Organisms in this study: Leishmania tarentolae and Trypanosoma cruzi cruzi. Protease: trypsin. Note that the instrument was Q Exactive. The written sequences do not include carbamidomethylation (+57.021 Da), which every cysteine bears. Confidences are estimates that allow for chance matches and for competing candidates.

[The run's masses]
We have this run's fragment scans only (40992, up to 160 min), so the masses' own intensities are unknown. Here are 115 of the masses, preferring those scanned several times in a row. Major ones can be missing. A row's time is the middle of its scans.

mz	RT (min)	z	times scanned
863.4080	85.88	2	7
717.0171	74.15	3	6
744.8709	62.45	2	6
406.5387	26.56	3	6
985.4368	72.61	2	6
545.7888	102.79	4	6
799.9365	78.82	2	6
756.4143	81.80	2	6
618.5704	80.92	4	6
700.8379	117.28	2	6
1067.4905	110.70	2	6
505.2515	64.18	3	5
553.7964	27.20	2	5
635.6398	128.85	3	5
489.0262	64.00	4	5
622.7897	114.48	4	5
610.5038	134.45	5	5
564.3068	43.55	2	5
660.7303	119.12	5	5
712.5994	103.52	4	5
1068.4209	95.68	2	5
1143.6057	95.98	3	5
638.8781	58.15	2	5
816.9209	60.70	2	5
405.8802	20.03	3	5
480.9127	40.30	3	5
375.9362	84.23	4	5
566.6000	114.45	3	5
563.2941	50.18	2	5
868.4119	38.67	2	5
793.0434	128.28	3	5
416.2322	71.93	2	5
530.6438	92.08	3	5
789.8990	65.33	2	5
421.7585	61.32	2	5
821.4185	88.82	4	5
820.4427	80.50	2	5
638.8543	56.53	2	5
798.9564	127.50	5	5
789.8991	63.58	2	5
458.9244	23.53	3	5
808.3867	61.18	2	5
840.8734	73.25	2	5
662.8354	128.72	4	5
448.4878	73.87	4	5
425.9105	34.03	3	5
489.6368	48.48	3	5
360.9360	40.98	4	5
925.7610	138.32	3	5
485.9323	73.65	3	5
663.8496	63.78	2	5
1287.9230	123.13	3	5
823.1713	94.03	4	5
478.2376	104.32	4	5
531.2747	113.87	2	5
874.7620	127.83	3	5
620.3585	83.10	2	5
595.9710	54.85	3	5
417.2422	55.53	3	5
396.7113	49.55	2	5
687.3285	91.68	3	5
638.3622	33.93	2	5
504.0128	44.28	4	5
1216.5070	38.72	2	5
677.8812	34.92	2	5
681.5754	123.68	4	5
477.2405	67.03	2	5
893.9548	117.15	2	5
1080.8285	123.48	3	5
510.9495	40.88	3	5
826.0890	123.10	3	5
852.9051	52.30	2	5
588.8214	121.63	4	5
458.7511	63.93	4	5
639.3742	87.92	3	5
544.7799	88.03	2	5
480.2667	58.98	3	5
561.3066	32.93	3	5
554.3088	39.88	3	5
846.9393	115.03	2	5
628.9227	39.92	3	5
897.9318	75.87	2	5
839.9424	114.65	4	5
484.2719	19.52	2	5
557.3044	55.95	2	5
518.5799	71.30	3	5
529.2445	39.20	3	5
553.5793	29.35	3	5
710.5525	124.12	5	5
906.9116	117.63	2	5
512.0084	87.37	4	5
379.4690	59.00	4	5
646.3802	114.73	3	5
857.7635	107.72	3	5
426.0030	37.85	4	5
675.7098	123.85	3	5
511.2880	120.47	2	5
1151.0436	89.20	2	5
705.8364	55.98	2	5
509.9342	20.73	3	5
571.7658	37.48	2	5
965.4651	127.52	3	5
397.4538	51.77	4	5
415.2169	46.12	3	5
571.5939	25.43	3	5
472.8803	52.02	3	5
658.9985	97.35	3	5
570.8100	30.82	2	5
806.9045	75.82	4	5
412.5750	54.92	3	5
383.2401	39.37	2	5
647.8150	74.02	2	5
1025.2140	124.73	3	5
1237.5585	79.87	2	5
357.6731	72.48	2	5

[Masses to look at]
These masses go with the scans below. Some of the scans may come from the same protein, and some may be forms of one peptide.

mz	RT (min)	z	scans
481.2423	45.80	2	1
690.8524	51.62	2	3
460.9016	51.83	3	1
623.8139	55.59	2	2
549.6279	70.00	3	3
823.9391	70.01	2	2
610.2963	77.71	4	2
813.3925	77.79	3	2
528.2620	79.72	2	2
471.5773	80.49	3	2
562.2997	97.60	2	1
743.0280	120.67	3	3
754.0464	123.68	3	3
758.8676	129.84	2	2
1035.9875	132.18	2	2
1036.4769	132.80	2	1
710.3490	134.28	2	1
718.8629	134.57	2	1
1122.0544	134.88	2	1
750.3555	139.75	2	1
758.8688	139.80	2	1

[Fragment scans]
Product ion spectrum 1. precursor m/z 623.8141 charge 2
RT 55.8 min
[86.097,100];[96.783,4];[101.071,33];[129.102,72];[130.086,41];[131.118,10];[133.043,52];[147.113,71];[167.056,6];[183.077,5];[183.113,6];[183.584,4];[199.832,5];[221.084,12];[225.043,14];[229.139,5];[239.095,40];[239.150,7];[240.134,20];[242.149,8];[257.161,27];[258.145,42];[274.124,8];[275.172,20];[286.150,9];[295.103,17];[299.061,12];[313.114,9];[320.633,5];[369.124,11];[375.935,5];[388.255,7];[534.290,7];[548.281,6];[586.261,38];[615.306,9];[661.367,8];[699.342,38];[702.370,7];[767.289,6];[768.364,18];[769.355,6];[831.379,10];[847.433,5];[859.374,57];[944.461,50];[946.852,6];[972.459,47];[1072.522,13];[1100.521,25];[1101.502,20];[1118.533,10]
Annotation: y1 +K = 147.113; y2 +Q = 275.172; y3 +L = 388.255; y4 +C = 548.281; y5 +L = 661.367; y7 +GE = 847.433; b2 +[Acetyl]-SR = 286.150; b5 +NGE = 586.261; b6 +L = 699.342; b7 +C = 859.374; b8 +L = 972.459; b9 +Q = 1100.521; y1-H2O = 129.102; y1-NH3 = 130.086; y2-H2O = 257.161; y2-NH3 = 258.145; y8-NH3 = 944.461; a7 = 831.379; a9 = 1072.522; prec-NH3 2+ = 615.306; int(LQ) = 242.149; int(LC) = 274.124; immonium L/I = 86.097; immonium Q = 101.071; immonium C(cam) = 133.043
Sequence: [Acetyl]-SRNGELCLQK
ID confidence: firm

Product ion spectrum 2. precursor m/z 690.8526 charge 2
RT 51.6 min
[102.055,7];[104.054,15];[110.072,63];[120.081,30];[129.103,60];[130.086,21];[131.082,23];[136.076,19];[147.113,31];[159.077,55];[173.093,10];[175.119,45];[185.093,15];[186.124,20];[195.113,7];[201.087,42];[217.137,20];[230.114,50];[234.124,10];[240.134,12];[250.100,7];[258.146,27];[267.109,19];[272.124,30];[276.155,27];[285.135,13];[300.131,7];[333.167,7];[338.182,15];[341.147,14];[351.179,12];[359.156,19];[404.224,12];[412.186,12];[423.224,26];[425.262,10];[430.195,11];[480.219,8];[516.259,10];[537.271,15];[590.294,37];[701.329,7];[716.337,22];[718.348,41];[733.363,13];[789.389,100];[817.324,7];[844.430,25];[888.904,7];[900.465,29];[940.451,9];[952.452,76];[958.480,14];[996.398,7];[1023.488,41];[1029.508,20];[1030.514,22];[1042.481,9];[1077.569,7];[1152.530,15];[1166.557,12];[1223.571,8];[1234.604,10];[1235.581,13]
Annotation: y1 +K = 147.113; y2 +E = 276.155; y3 +F = 423.224; y4 +N = 537.271; b4 = 516.259; b6 +AE = 716.337; b7 +K = 844.430; b8 +N = 958.480; b10 +FE = 1234.604; y1-H2O = 129.103; y1-NH3 = 130.086; y2-H2O = 258.146; b8-H2O = 940.451; a2 = 217.137; immonium E = 102.055; immonium M = 104.054; immonium F = 120.081
Sequence: MLRDAEKNFEK
ID confidence: firm
Further peaks fit a co-eluting peptide: SAAEAYAQGESAAR, 2+, precursor 691.32. Ions: b2 = 159.077; y1 = 175.119; b3 = 230.114; b4 = 359.156; y4 = 404.224; b5 = 430.195; y6 = 590.294; y7 = 718.348; y8 = 789.389; y9 = 952.452; y10 = 1023.488; y11 = 1152.530; y12 = 1223.571

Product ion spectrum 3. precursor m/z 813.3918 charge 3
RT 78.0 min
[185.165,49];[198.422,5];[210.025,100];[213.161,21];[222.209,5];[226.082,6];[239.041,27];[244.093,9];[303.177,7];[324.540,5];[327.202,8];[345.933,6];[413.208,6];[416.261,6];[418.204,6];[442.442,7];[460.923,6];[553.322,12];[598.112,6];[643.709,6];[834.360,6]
Annotation: y2 +QR = 303.177; y3 +L = 416.261; y4 +H = 553.322; b2 +LV = 213.161; b3 +N = 327.202; a2 = 185.165
Sequence: LVNEGNDYNHSFSASHLHLQR
ID confidence: good

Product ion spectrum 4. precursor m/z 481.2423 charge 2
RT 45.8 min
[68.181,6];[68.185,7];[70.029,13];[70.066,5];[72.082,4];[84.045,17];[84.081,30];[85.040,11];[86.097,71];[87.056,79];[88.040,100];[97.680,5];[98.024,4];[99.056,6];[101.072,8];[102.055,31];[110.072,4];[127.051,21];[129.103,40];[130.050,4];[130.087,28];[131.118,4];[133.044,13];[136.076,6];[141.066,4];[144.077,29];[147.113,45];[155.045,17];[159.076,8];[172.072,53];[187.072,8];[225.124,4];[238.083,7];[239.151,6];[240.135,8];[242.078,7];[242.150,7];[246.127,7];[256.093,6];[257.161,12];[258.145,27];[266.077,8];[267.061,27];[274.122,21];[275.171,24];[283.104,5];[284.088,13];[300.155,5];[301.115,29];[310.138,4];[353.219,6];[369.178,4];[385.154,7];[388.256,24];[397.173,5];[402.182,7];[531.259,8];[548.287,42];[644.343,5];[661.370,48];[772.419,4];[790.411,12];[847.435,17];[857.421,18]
Relative to scan 1, the neutral mass is about 285.14 Da lighter. The peaks in common include scan 1's y1, y2, y3, y4, y5 and y7. Moved by the same mass: scan 1's b5 to 301.115 (b3 here).
Annotation: y1 +K = 147.113; y2 +Q = 275.171; y3 +L = 388.256; y4 +C = 548.287; y5 +L = 661.370; y6 +E = 790.411; y7 +G = 847.435; b2 +NG = 172.072; b3 +E = 301.115; y1-H2O = 129.103; y1-NH3 = 130.087; y2-H2O = 257.161; y2-NH3 = 258.145; y4-NH3 = 531.259; y5-NH3 = 644.343; b2-NH3 = 155.045; b3-H2O = 283.104; b3-NH3 = 284.088; b4-NH3 = 397.173; a1 = 87.056; a2 = 144.077; int(GE-CO) = 159.076; int(GE) = 187.072; int(LQ) = 242.150; int(LC-CO) = 246.127; int(LC) = 274.122; int(GEL) = 300.155; int(CLQ) = 402.182; immonium E-H2O = 84.045; immonium K-NH3 = 84.081; immonium L/I = 86.097; immonium Q = 101.072; immonium E = 102.055; immonium C(cam) = 133.044
Sequence: NGELCLQK
ID confidence: firm

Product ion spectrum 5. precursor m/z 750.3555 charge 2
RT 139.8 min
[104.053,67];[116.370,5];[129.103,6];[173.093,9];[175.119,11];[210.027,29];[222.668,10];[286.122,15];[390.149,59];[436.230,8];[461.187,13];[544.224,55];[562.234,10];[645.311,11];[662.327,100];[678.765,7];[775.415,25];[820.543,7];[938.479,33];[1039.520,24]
Annotation: y1 +R = 175.119; y3 +FN = 436.230; y5 +PE = 662.327; y6 +L = 775.415; y7 +Y = 938.479; y8 +T = 1039.520; b3 +[Gln->pyro-Glu]-QFM = 390.149; b4 +A = 461.187; b5 +T = 562.234; b5-H2O = 544.224; int(AT) = 173.093; immonium M = 104.053
Sequence: [Gln->pyro-Glu]-QFMATYLPEFNR
ID confidence: firm

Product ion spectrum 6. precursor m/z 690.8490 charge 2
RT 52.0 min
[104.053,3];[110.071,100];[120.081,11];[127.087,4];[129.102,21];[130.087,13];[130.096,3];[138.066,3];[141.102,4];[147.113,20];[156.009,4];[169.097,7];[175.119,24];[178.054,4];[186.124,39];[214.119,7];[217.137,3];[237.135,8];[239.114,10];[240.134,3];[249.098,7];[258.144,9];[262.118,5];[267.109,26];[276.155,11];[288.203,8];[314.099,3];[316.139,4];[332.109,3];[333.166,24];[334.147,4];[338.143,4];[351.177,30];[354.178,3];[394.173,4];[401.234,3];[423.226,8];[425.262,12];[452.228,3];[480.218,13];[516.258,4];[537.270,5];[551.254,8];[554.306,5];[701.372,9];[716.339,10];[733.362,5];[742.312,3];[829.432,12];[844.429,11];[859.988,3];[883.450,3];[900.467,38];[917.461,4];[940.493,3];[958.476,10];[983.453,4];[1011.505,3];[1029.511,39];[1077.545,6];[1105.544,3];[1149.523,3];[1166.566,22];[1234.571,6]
Same precursor as scan 2 and at about the same time. Shared peaks include that scan's b4, b6, b7, b8, y1, y2, y3 and y4.
Annotation: y1 +K = 147.113; y2 +E = 276.155; y3 +F = 423.226; y4 +N = 537.270; b3 +MLR = 401.234; b4 +D = 516.258; b6 +AE = 716.339; b7 +K = 844.429; b8 +N = 958.476; b9 +F = 1105.544; b10 +E = 1234.571; y1-H2O = 129.102; y1-NH3 = 130.087; y2-H2O = 258.144; a2 = 217.137; a9 = 1077.545; immonium M = 104.053; immonium F = 120.081
Sequence: MLRDAEKNFEK
ID confidence: good
Further peaks fit a co-eluting peptide: NVHEAQFEHLR, 2+, precursor 690.34. Ions: y1 = 175.119; b2 = 214.119; y2 = 288.203; b3 = 351.177; y3 = 425.262; b4 = 480.218; b5 = 551.254; y4 = 554.306; y5 = 701.372; y6 = 829.432; y7 = 900.467; y8 = 1029.511; y9 = 1166.566

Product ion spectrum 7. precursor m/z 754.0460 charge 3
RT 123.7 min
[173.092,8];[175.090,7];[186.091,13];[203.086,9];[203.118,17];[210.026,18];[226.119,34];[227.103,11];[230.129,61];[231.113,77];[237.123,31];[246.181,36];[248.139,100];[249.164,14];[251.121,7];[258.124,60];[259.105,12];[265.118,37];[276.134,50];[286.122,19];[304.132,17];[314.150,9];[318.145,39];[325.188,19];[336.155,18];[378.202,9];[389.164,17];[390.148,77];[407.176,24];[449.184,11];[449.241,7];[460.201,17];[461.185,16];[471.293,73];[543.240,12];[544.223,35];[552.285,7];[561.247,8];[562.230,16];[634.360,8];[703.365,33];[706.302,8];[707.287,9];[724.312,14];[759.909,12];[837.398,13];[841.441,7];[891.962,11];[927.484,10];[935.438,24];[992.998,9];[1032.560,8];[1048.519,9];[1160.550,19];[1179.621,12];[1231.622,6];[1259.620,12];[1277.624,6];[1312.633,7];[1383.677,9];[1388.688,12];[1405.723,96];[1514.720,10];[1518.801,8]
Annotation: y2 +VK = 246.181; y4 +PQ = 471.293; y5 +Y = 634.360; y8 +NRQ = 1032.560; y9 +F = 1179.621; y11 +PE = 1405.723; y11 2+ = 703.365; y12 +L = 1518.801; y12 2+ = 759.909; y13 2+ +Y = 841.441; y14 2+ +T = 891.962; y15 2+ +A = 927.484; y16 2+ +M = 992.998; b2 +QF = 276.134; b3 +M = 407.176; y11-NH3 = 1388.688; b2-H2O = 258.124; b2-NH3 = 259.105; b3-H2O = 389.164; b3-NH3 = 390.148; b4-H2O = 460.201; b4-NH3 = 461.185; b5-H2O = 561.247; b5-NH3 = 562.230; b6-H2O = 724.312; b7-H2O = 837.398; b8-NH3 = 935.438; b17-H2O 2+ = 1048.519; a2 = 248.139; int(AT) = 173.092; int(MA-CO) = 175.090; int(MA) = 203.086; int(PQ) = 226.119; int(PE) = 227.103; int(TY-CO) = 237.123; int(TY) = 265.118; int(MAT-H2O) = 286.122; int(MAT) = 304.132; int(ATY-H2O) = 318.145; int(PQV) = 325.188; int(ATY) = 336.155; int(TYL) = 378.202; int(ATYL) = 449.241
Sequence: QFMATYLPEFNRQYPQVK
ID confidence: firm

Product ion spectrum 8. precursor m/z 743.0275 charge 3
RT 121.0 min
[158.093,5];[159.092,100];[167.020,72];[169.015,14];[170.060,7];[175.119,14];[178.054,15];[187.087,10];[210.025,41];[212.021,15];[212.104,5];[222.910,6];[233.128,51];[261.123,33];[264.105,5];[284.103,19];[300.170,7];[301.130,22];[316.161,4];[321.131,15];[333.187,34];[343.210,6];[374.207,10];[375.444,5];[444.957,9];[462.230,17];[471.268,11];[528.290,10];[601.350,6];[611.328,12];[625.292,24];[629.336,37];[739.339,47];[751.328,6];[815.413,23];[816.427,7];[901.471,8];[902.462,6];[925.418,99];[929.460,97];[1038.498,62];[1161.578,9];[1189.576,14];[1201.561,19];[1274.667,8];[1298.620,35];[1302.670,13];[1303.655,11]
Annotation: y1 +R = 175.119; y3 +GT = 333.187; y4 +E = 462.230; y5 +Y = 625.292; y6 +N = 739.339; y7 +W = 925.418; y8 +L = 1038.498; y9 +Y = 1201.561; y10 +P = 1298.620; b3 +RSV = 343.210; b4 +Q = 471.268; b5 +G = 528.290; b6 +T = 629.336; b7 +W = 815.413; b8 +N = 929.460; b10 +PY = 1189.576; b11 +L = 1302.670; y1-NH3 = 158.093; y3-NH3 = 316.161; b6-H2O = 611.328; a8 = 901.471; a10 = 1161.578; a11 = 1274.667; int(NP) = 212.104; int(PY-CO) = 233.128; int(PY) = 261.123; int(LW) = 300.170; int(WN) = 301.130; int(PYL) = 374.207; immonium W = 159.092
Sequence: RSVQGTWNPYLWNYEGTR
ID confidence: firm

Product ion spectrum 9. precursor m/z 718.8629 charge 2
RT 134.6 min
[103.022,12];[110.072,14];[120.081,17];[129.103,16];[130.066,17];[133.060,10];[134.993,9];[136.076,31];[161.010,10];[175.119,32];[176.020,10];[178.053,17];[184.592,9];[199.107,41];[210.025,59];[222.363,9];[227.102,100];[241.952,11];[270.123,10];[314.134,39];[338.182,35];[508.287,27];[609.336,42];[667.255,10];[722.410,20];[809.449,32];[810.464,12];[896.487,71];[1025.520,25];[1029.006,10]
Annotation: y1 +R = 175.119; y2 +Y = 338.182; y4 +GI = 508.287; y5 +T = 609.336; y6 +I = 722.410; y7 +S = 809.449; y8 +S = 896.487; y9 +E = 1025.520; int(PE-CO) = 199.107; int(PE) = 227.102; int(PES) = 314.134; immonium Y = 136.076
Sequence: QWPESSITGIYR
ID confidence: firm

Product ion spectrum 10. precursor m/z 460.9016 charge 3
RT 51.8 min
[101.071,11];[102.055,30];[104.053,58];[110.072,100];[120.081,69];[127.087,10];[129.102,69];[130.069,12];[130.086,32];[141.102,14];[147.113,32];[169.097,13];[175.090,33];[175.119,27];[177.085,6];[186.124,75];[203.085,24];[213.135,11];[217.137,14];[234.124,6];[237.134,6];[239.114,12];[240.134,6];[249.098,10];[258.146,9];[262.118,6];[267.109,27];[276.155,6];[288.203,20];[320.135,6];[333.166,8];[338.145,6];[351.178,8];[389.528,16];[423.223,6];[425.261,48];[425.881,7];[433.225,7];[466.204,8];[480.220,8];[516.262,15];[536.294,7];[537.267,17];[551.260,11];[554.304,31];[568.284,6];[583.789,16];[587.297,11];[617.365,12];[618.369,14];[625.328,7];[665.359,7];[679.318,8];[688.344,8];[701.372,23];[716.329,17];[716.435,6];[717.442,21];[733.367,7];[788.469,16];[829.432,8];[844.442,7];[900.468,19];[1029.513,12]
Same neutral mass as scan 6, in a different charge state and at about the same time. Shared peaks include that scan's b4, b7, y1, y2, y3 and y4.
Annotation: y1 +K = 147.113; y2 +E = 276.155; y3 +F = 423.223; y4 +N = 537.267; y5 +K = 665.359; y7 2+ +AE = 433.225; y10 2+ +LRD = 625.328; b4 = 516.262; b5 +A = 587.297; b7 +EK = 844.442; y1-H2O = 129.102; y1-NH3 = 130.086; y2-H2O = 258.146; y2-NH3 2+ = 130.069; a2 = 217.137; immonium E = 102.055; immonium M = 104.053; immonium F = 120.081
Sequence: MLRDAEKNFEK
ID confidence: firm
Further peaks fit a co-eluting peptide: NVHEAQFEHLR, 3+, precursor 460.57. Ions: y1 = 175.119; y2 = 288.203; b3 = 351.178; y3 = 425.261; b4 = 480.220; b5 = 551.260; y4 = 554.304; b6 = 679.318; y5 = 701.372; y6 = 829.432; y7 = 900.468; y8 = 1029.513

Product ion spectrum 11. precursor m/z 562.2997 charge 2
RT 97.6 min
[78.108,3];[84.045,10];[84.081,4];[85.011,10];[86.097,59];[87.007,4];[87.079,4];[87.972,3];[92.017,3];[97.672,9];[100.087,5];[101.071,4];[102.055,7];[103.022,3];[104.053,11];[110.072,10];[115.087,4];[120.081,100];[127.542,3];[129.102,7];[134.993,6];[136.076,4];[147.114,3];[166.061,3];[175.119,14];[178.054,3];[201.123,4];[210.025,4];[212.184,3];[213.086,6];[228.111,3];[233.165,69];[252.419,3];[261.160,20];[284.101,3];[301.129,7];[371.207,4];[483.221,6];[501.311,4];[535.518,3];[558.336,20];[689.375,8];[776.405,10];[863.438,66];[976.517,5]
Annotation: y1 +R = 175.119; y4 +INV = 501.311; y5 +G = 558.336; y6 +M = 689.375; y7 +S = 776.405; y8 +S = 863.438; y9 +L = 976.517; b2 +FL = 261.160; y3-NH3 = 371.207; a2 = 233.165; int(LS) = 201.123; immonium L/I = 86.097; immonium M = 104.053; immonium F = 120.081
Sequence: FLSSMGINVR
ID confidence: firm

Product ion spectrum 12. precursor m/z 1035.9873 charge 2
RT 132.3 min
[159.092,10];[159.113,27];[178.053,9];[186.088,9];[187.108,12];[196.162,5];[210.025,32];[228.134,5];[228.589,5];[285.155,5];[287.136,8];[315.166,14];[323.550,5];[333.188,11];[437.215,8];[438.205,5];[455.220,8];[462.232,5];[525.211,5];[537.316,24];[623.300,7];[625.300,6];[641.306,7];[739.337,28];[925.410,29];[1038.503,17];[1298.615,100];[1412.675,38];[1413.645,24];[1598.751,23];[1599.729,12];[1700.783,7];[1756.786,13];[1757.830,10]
Against scan 8, this peptide measures about 156.10 Da lighter. Recurring here: scan 8's y3, y4, y5, y6, y7, y8 and y10. Moved by the same mass: that scan's b3 to 187.108 (b2 here), b4 to 315.166 (b3 here).
Annotation: y3 +GTR = 333.188; y4 +E = 462.232; y5 +Y = 625.300; y6 +N = 739.337; y7 +W = 925.410; y8 +L = 1038.503; y10 +PY = 1298.615; y11 +N = 1412.675; y12 +W = 1598.751; y14 +GT = 1756.786; b2 +SV = 187.108; b3 +Q = 315.166; b5-H2O = 455.220; b6-H2O = 641.306; a2 = 159.113; int(QG) = 186.088; int(VQ) = 228.134; int(VQG) = 285.155; int(QGT) = 287.136; immonium W = 159.092
Sequence: SVQGTWNPYLWNYEGTR
ID confidence: firm

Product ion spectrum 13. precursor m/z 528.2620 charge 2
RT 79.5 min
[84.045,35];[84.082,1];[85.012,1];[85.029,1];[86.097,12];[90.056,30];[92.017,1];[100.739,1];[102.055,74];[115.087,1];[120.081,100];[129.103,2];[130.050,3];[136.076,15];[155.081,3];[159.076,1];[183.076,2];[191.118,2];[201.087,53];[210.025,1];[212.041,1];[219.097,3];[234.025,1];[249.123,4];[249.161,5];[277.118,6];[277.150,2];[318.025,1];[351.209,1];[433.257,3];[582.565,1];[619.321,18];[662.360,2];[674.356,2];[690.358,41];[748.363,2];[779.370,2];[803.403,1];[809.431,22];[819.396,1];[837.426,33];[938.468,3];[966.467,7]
Annotation: y1 +A = 90.056; y2 +E = 219.097; y7 = 779.370; b3 +YIR = 433.257; b5 +AD = 619.321; b6 +A = 690.358; b7 +F = 837.426; b8 +E = 966.467; y2-H2O = 201.087; a2 = 249.161; a6 = 662.360; a7 = 809.431; a8 = 938.468; int(FE-CO) = 249.123; int(FE) = 277.118; immonium E-H2O = 84.045; immonium L/I = 86.097; immonium E = 102.055; immonium F = 120.081; immonium Y = 136.076
Sequence: YIRADAFEA
ID confidence: firm

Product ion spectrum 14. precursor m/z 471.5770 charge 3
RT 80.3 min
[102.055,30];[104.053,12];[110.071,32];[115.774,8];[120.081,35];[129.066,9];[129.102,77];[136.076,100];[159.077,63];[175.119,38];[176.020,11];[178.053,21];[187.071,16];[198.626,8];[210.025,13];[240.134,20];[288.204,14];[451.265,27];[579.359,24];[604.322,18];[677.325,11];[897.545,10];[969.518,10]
Annotation: y1 +R = 175.119; y2 +I = 288.204; y3 +Y = 451.265; y4 +K = 579.359; y7 +NFE = 969.518; b2 +DA = 187.071; a2 = 159.077; immonium E = 102.055; immonium F = 120.081; immonium Y = 136.076
Sequence: DAEKNFEKYIR
ID confidence: firm

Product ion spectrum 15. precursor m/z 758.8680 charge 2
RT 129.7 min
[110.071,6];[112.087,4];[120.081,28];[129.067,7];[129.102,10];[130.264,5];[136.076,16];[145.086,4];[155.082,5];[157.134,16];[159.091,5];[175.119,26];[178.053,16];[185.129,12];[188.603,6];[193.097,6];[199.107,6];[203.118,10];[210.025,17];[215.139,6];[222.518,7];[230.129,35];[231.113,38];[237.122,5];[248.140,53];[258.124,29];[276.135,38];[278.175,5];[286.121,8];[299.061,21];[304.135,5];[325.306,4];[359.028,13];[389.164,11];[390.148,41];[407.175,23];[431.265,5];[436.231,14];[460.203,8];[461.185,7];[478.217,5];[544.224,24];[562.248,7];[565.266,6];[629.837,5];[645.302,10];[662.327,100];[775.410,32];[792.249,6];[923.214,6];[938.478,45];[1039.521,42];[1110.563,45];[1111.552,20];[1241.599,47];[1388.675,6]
Against scan 5, the neutral mass is about 17.03 Da heavier. The peaks in common include scan 5's y1, y3, y5, y6, y7 and y8. Shifted by that mass: that scan's b3 to 407.175, b4 to 478.217.
Annotation: y1 +R = 175.119; y3 +FN = 436.231; y5 +PE = 662.327; y6 +L = 775.410; y7 +Y = 938.478; y8 +T = 1039.521; y9 +A = 1110.563; y10 +M = 1241.599; y11 +F = 1388.675; b2 +QF = 276.135; b3 +M = 407.175; b4 +A = 478.217; y5-NH3 = 645.302; b2-H2O = 258.124; b3-H2O = 389.164; b3-NH3 = 390.148; b4-H2O = 460.203; b4-NH3 = 461.185; a2 = 248.140; int(MAT-H2O) = 286.121; int(MAT) = 304.135; immonium R-NH3 = 112.087; immonium F = 120.081; immonium Y = 136.076
Sequence: QFMATYLPEFNR
ID confidence: firm

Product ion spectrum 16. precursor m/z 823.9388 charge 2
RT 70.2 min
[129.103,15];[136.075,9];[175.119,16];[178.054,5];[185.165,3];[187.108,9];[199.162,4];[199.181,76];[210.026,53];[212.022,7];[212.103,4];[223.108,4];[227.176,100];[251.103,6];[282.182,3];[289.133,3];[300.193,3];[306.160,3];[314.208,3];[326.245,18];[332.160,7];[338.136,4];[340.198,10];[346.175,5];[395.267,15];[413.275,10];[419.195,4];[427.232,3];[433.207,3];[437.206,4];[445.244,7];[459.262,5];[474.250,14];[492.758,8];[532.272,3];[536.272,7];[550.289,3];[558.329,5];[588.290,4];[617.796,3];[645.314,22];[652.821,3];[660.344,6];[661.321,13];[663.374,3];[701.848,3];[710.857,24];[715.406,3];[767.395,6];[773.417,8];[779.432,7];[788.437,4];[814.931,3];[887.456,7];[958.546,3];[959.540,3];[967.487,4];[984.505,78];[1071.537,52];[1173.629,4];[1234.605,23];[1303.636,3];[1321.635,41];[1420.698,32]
Annotation: y1 +R = 175.119; y2 +M = 306.160; y4 +PA = 474.250; y5 +N = 588.290; y6 +G = 645.314; y7 +K = 773.417; y8 +N = 887.456; y9 +P = 984.505; y9 2+ = 492.758; y10 +S = 1071.537; y10 2+ = 536.272; y11 +Y = 1234.605; y11 2+ = 617.796; y12 +S = 1321.635; y12 2+ = 661.321; y13 +V = 1420.698; y13 2+ = 710.857; y14 2+ +I = 767.395; b2 +II = 227.176; b3 +V = 326.245; b4 +S = 413.275; b6 +YS = 663.374; b11 = 1173.629; y2-NH3 = 289.133; y9-NH3 = 967.487; y12-H2O = 1303.636; y13-H2O 2+ = 701.848; b4-H2O = 395.267; b5-H2O = 558.329; a2 = 199.181; prec-H2O 2+ = 814.931; int(VS) = 187.108; int(PN) = 212.103; int(SY-CO) = 223.108; int(SY) = 251.103; int(IVS-H2O) = 282.182; int(IVS) = 300.193; int(SYS) = 338.136; int(PNK) = 340.198; int(SPNK) = 427.232; int(VSYS) = 437.206; immonium Y = 136.075
Sequence: IIVSYSPNKGNPAMR
ID confidence: firm

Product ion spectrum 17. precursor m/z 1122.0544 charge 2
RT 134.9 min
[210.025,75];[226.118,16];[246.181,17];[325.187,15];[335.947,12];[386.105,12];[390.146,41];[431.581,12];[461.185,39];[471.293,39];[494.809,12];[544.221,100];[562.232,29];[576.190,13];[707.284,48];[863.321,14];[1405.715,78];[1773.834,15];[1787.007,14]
Compared with scan 7, the neutral mass is about 17.02 Da lighter. The peaks in common include scan 7's y2, y4 and y11. Moved by the same mass: scan 7's b3 to 390.146.
Annotation: y2 +VK = 246.181; y4 +PQ = 471.293; y11 = 1405.715; b3 +[Gln->pyro-Glu]-QFM = 390.146; b4 +A = 461.185; b5 +T = 562.232; b5-H2O = 544.221; b6-H2O = 707.284; int(PQ) = 226.118; int(PQV) = 325.187
Sequence: [Gln->pyro-Glu]-QFMATYLPEFNRQYPQVK
ID confidence: good

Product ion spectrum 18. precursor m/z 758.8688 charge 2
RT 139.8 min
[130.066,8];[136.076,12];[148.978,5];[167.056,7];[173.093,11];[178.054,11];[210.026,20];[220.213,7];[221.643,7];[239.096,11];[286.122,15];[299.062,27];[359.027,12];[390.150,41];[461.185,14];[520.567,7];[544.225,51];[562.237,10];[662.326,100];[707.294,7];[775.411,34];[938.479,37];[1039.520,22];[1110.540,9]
The same precursor as scan 15, but 10 min later. Shared peaks include scan 15's y5, y6, y7 and y8.
Annotation: y5 = 662.326; y6 +L = 775.411; y7 +Y = 938.479; y8 +T = 1039.520; b3-NH3 = 390.150; b4-NH3 = 461.185; b5-NH3 = 562.237; int(AT) = 173.093; immonium Y = 136.076
Sequence: QFMATYLPEFNR
ID confidence: good

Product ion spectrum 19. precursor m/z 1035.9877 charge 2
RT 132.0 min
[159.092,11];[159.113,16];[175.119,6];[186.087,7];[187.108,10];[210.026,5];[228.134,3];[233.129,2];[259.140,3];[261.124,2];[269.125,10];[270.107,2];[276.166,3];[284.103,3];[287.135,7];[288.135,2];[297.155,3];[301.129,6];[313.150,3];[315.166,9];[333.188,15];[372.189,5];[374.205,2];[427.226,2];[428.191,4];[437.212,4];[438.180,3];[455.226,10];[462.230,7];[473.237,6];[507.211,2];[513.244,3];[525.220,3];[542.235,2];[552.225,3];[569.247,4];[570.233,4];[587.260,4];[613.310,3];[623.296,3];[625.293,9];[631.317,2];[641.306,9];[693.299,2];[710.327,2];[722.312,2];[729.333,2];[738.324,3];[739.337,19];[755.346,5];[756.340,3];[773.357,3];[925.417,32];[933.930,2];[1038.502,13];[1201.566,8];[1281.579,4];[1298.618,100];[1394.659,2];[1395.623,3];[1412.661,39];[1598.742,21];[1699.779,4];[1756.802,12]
The same precursor as scan 12 and at about the same time. The peaks in common include scan 12's y5, y6, y7, y8, y10, y11, y12 and y14.
Annotation: y1 +R = 175.119; y2 +T = 276.166; y3 +G = 333.188; y4 +E = 462.230; y5 +Y = 625.293; y6 +N = 739.337; y7 +W = 925.417; y8 +L = 1038.502; y9 +Y = 1201.566; y10 +P = 1298.618; y11 +N = 1412.661; y12 +W = 1598.742; y13 +T = 1699.779; y14 +G = 1756.802; b2 +SV = 187.108; b3 +Q = 315.166; b4 +G = 372.189; b5 +T = 473.237; b7 +WN = 773.357; y2-NH3 = 259.140; y6-NH3 = 722.312; y10-NH3 = 1281.579; y11-H2O = 1394.659; y11-NH3 = 1395.623; y15-H2O 2+ = 933.930; b3-H2O = 297.155; b5-H2O = 455.226; b6-H2O = 641.306; b7-H2O = 755.346; a2 = 159.113; int(QG) = 186.087; int(VQ) = 228.134; int(PY-CO) = 233.129; int(PY) = 261.124; int(QGT-H2O) = 269.125; int(QGT) = 287.135; int(TW) = 288.135; int(WN) = 301.129; int(PYL) = 374.205; immonium W = 159.092
Sequence: SVQGTWNPYLWNYEGTR
ID confidence: firm

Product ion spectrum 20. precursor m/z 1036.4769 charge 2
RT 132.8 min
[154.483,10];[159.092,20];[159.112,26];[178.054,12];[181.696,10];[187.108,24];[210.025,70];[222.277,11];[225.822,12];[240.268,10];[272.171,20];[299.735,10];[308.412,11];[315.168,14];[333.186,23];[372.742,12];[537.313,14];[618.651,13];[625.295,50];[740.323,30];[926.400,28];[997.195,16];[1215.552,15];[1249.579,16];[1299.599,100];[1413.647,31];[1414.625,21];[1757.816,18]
Relative to scan 19, this peptide measures about 0.98 Da heavier. Recurring here: that scan's b2, b3, y3 and y5. Shifted by that mass: scan 19's y6 to 740.323, y7 to 926.400, y10 to 1299.599, y11 to 1413.647, y14 to 1757.816.
Annotation: y3 +GTR = 333.186; y5 +YE = 625.295; y6 +N[Deamidated] = 740.323; y7 +W = 926.400; y10 +PYL = 1299.599; y11 +N = 1413.647; y14 +GTW = 1757.816; b2 +SV = 187.108; b3 +Q = 315.168; a2 = 159.112; immonium W = 159.092
Sequence: SVQGTWNPYLWN[Deamidated]YEGTR
ID confidence: firm

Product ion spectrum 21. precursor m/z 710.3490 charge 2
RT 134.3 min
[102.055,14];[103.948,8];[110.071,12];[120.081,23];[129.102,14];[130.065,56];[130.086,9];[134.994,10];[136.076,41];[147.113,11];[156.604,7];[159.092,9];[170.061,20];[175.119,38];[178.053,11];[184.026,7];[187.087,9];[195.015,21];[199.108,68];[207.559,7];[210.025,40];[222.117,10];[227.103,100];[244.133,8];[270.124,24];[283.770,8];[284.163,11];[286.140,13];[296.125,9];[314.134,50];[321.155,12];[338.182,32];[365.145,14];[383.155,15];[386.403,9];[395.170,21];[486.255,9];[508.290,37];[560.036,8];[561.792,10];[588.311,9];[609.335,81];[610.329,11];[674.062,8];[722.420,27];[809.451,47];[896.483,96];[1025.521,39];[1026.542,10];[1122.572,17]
Relative to scan 9, the neutral mass is about 17.03 Da lighter. Shared peaks include scan 9's y1, y2, y4, y5, y6, y7, y8 and y9.
Annotation: y1 +R = 175.119; y2 +Y = 338.182; y4 +GI = 508.290; y5 +T = 609.335; y6 +I = 722.420; y7 +S = 809.451; y8 +S = 896.483; y9 +E = 1025.521; y10 +P = 1122.572; y10 2+ = 561.792; b3 +[Gln->pyro-Glu]-QWP = 395.170; y2-NH3 = 321.155; a2 = 270.124; int(PE-CO) = 199.108; int(PE) = 227.103; int(PES-H2O) = 296.125; int(PES) = 314.134; immonium E = 102.055; immonium Y = 136.076; immonium W = 159.092
Sequence: [Gln->pyro-Glu]-QWPESSITGIYR
ID confidence: firm

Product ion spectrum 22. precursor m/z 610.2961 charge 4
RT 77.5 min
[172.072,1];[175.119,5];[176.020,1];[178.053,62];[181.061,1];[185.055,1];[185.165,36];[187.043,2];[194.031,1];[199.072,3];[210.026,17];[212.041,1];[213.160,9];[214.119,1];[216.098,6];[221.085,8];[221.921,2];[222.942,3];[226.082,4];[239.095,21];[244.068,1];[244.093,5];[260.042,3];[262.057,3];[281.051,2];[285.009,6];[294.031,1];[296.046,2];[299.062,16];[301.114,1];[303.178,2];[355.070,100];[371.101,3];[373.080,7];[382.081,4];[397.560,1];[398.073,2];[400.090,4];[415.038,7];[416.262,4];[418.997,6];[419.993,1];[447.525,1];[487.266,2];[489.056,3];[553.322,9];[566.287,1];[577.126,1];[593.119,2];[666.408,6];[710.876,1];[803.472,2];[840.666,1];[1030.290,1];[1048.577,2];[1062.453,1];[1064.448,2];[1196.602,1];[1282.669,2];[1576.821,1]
Same neutral mass as scan 3, at another charge and at about the same time. Recurring here: that scan's b2, y2, y3 and y4.
Annotation: y1 +R = 175.119; y2 +Q = 303.178; y3 +L = 416.262; y4 +H = 553.322; y5 +L = 666.408; y6 +H = 803.472; y9 +SAS = 1048.577; y11 +SF = 1282.669; y14 3+ +YNH = 566.287; b2 +LV = 213.160; a2 = 185.165
Sequence: LVNEGNDYNHSFSASHLHLQR
ID confidence: firm

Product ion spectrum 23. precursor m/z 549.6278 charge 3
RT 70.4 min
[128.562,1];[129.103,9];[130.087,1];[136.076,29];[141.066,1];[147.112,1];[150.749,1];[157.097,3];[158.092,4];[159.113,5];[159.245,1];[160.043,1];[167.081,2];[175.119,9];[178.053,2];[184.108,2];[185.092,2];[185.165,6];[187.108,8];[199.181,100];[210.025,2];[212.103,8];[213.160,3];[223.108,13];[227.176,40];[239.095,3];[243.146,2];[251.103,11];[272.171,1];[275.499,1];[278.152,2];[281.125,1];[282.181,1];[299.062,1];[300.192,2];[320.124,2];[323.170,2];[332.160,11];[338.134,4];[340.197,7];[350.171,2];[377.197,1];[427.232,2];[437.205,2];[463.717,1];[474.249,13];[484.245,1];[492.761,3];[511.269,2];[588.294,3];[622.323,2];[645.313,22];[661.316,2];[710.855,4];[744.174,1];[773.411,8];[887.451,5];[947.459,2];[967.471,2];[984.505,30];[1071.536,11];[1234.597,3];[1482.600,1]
Same neutral mass as scan 16, in a different charge state and at about the same time. The peaks in common include scan 16's y7, y8, y9, y9 2+, y10, y11, y12 2+ and y13 2+.
Annotation: y1 +R = 175.119; y3 +AM = 377.197; y4 +P = 474.249; y5 +N = 588.294; y6 +G = 645.313; y7 +K = 773.411; y8 +N = 887.451; y9 +P = 984.505; y9 2+ = 492.761; y10 +S = 1071.536; y11 +Y = 1234.597; y12 2+ +S = 661.316; y13 2+ +V = 710.855; b2 +II = 227.176; y1-NH3 = 158.092; y9-NH3 = 967.471; y9-NH3 2+ = 484.245; a2 = 199.181; int(SP-CO) = 157.097; int(VS-CO) = 159.113; int(SP-H2O) = 167.081; int(PN-CO) = 184.108; int(SP) = 185.092; int(IV-CO) = 185.165; int(VS) = 187.108; int(PN) = 212.103; int(IV) = 213.160; int(SY-CO) = 223.108; int(NK) = 243.146; int(SY) = 251.103; int(IVS-H2O) = 282.181; int(IVS) = 300.192; int(SYS-H2O) = 320.124; int(VSY-H2O) = 332.160; int(SYS) = 338.134; int(PNK) = 340.197; int(VSY) = 350.171; int(SPNK) = 427.232; int(VSYS) = 437.205; immonium Y = 136.076
Sequence: IIVSYSPNKGNPAMR
ID confidence: firm

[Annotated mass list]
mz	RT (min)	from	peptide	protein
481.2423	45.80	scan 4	NGELCLQK	Large ribosomal subunit protein mL43 (A0A640KQ43)
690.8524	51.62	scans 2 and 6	MLRDAEKNFEK	Uncharacterized protein (A0A640KMQ3)
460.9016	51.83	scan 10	MLRDAEKNFEK	Uncharacterized protein (A0A640KMQ3)
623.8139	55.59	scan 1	[Acetyl]-SRNGELCLQK	Large ribosomal subunit protein mL43 (A0A640KQ43)
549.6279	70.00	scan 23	IIVSYSPNKGNPAMR	Large ribosomal subunit protein mL43 (A0A640KQ43)
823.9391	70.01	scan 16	IIVSYSPNKGNPAMR	Large ribosomal subunit protein mL43 (A0A640KQ43)
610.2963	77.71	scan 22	LVNEGNDYNHSFSASHLHLQR	Large ribosomal subunit protein mL43 (A0A640KQ43)
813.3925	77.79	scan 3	LVNEGNDYNHSFSASHLHLQR	Large ribosomal subunit protein mL43 (A0A640KQ43)
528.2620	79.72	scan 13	YIRADAFEA	Uncharacterized protein (A0A640KMQ3)
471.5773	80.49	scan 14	DAEKNFEKYIR	Uncharacterized protein (A0A640KMQ3)
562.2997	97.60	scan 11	FLSSMGINVR	Large ribosomal subunit protein mL43 (A0A640KQ43)
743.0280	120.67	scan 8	RSVQGTWNPYLWNYEGTR	Large ribosomal subunit protein mL43 (A0A640KQ43)
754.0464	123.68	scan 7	QFMATYLPEFNRQYPQVK	Large ribosomal subunit protein mL43 (A0A640KQ43)
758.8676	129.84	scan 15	QFMATYLPEFNR	Large ribosomal subunit protein mL43 (A0A640KQ43)
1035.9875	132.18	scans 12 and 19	SVQGTWNPYLWNYEGTR	Large ribosomal subunit protein mL43 (A0A640KQ43)
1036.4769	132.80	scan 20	SVQGTWNPYLWN[Deamidated]YEGTR	Large ribosomal subunit protein mL43 (A0A640KQ43)
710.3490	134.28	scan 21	[Gln->pyro-Glu]-QWPESSITGIYR	Large ribosomal subunit protein mL43 (A0A640KQ43)
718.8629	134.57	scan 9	QWPESSITGIYR	Large ribosomal subunit protein mL43 (A0A640KQ43)
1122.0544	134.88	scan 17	[Gln->pyro-Glu]-QFMATYLPEFNRQYPQVK	Large ribosomal subunit protein mL43 (A0A640KQ43)
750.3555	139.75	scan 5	[Gln->pyro-Glu]-QFMATYLPEFNR	Large ribosomal subunit protein mL43 (A0A640KQ43)
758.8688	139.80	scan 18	QFMATYLPEFNR	Large ribosomal subunit protein mL43 (A0A640KQ43)

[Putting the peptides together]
- Scans 1, 3, 4, 5, 7, 8, 9, 11, 12, 15, 16, 17, 18, 19, 20, 21, 22 and 23: 10 peptides of Large ribosomal subunit protein mL43 (LtaPh_3120200, A0A640KQ43). These scans cover residues 2-44, 51-62, 73-82 and 86-124 of its 262 residues.
- Scans 2, 6, 10, 13 and 14: 3 peptides of Uncharacterized protein (LtaPh_3026500, A0A640KMQ3). These scans cover residues 496-515 of its 515 residues.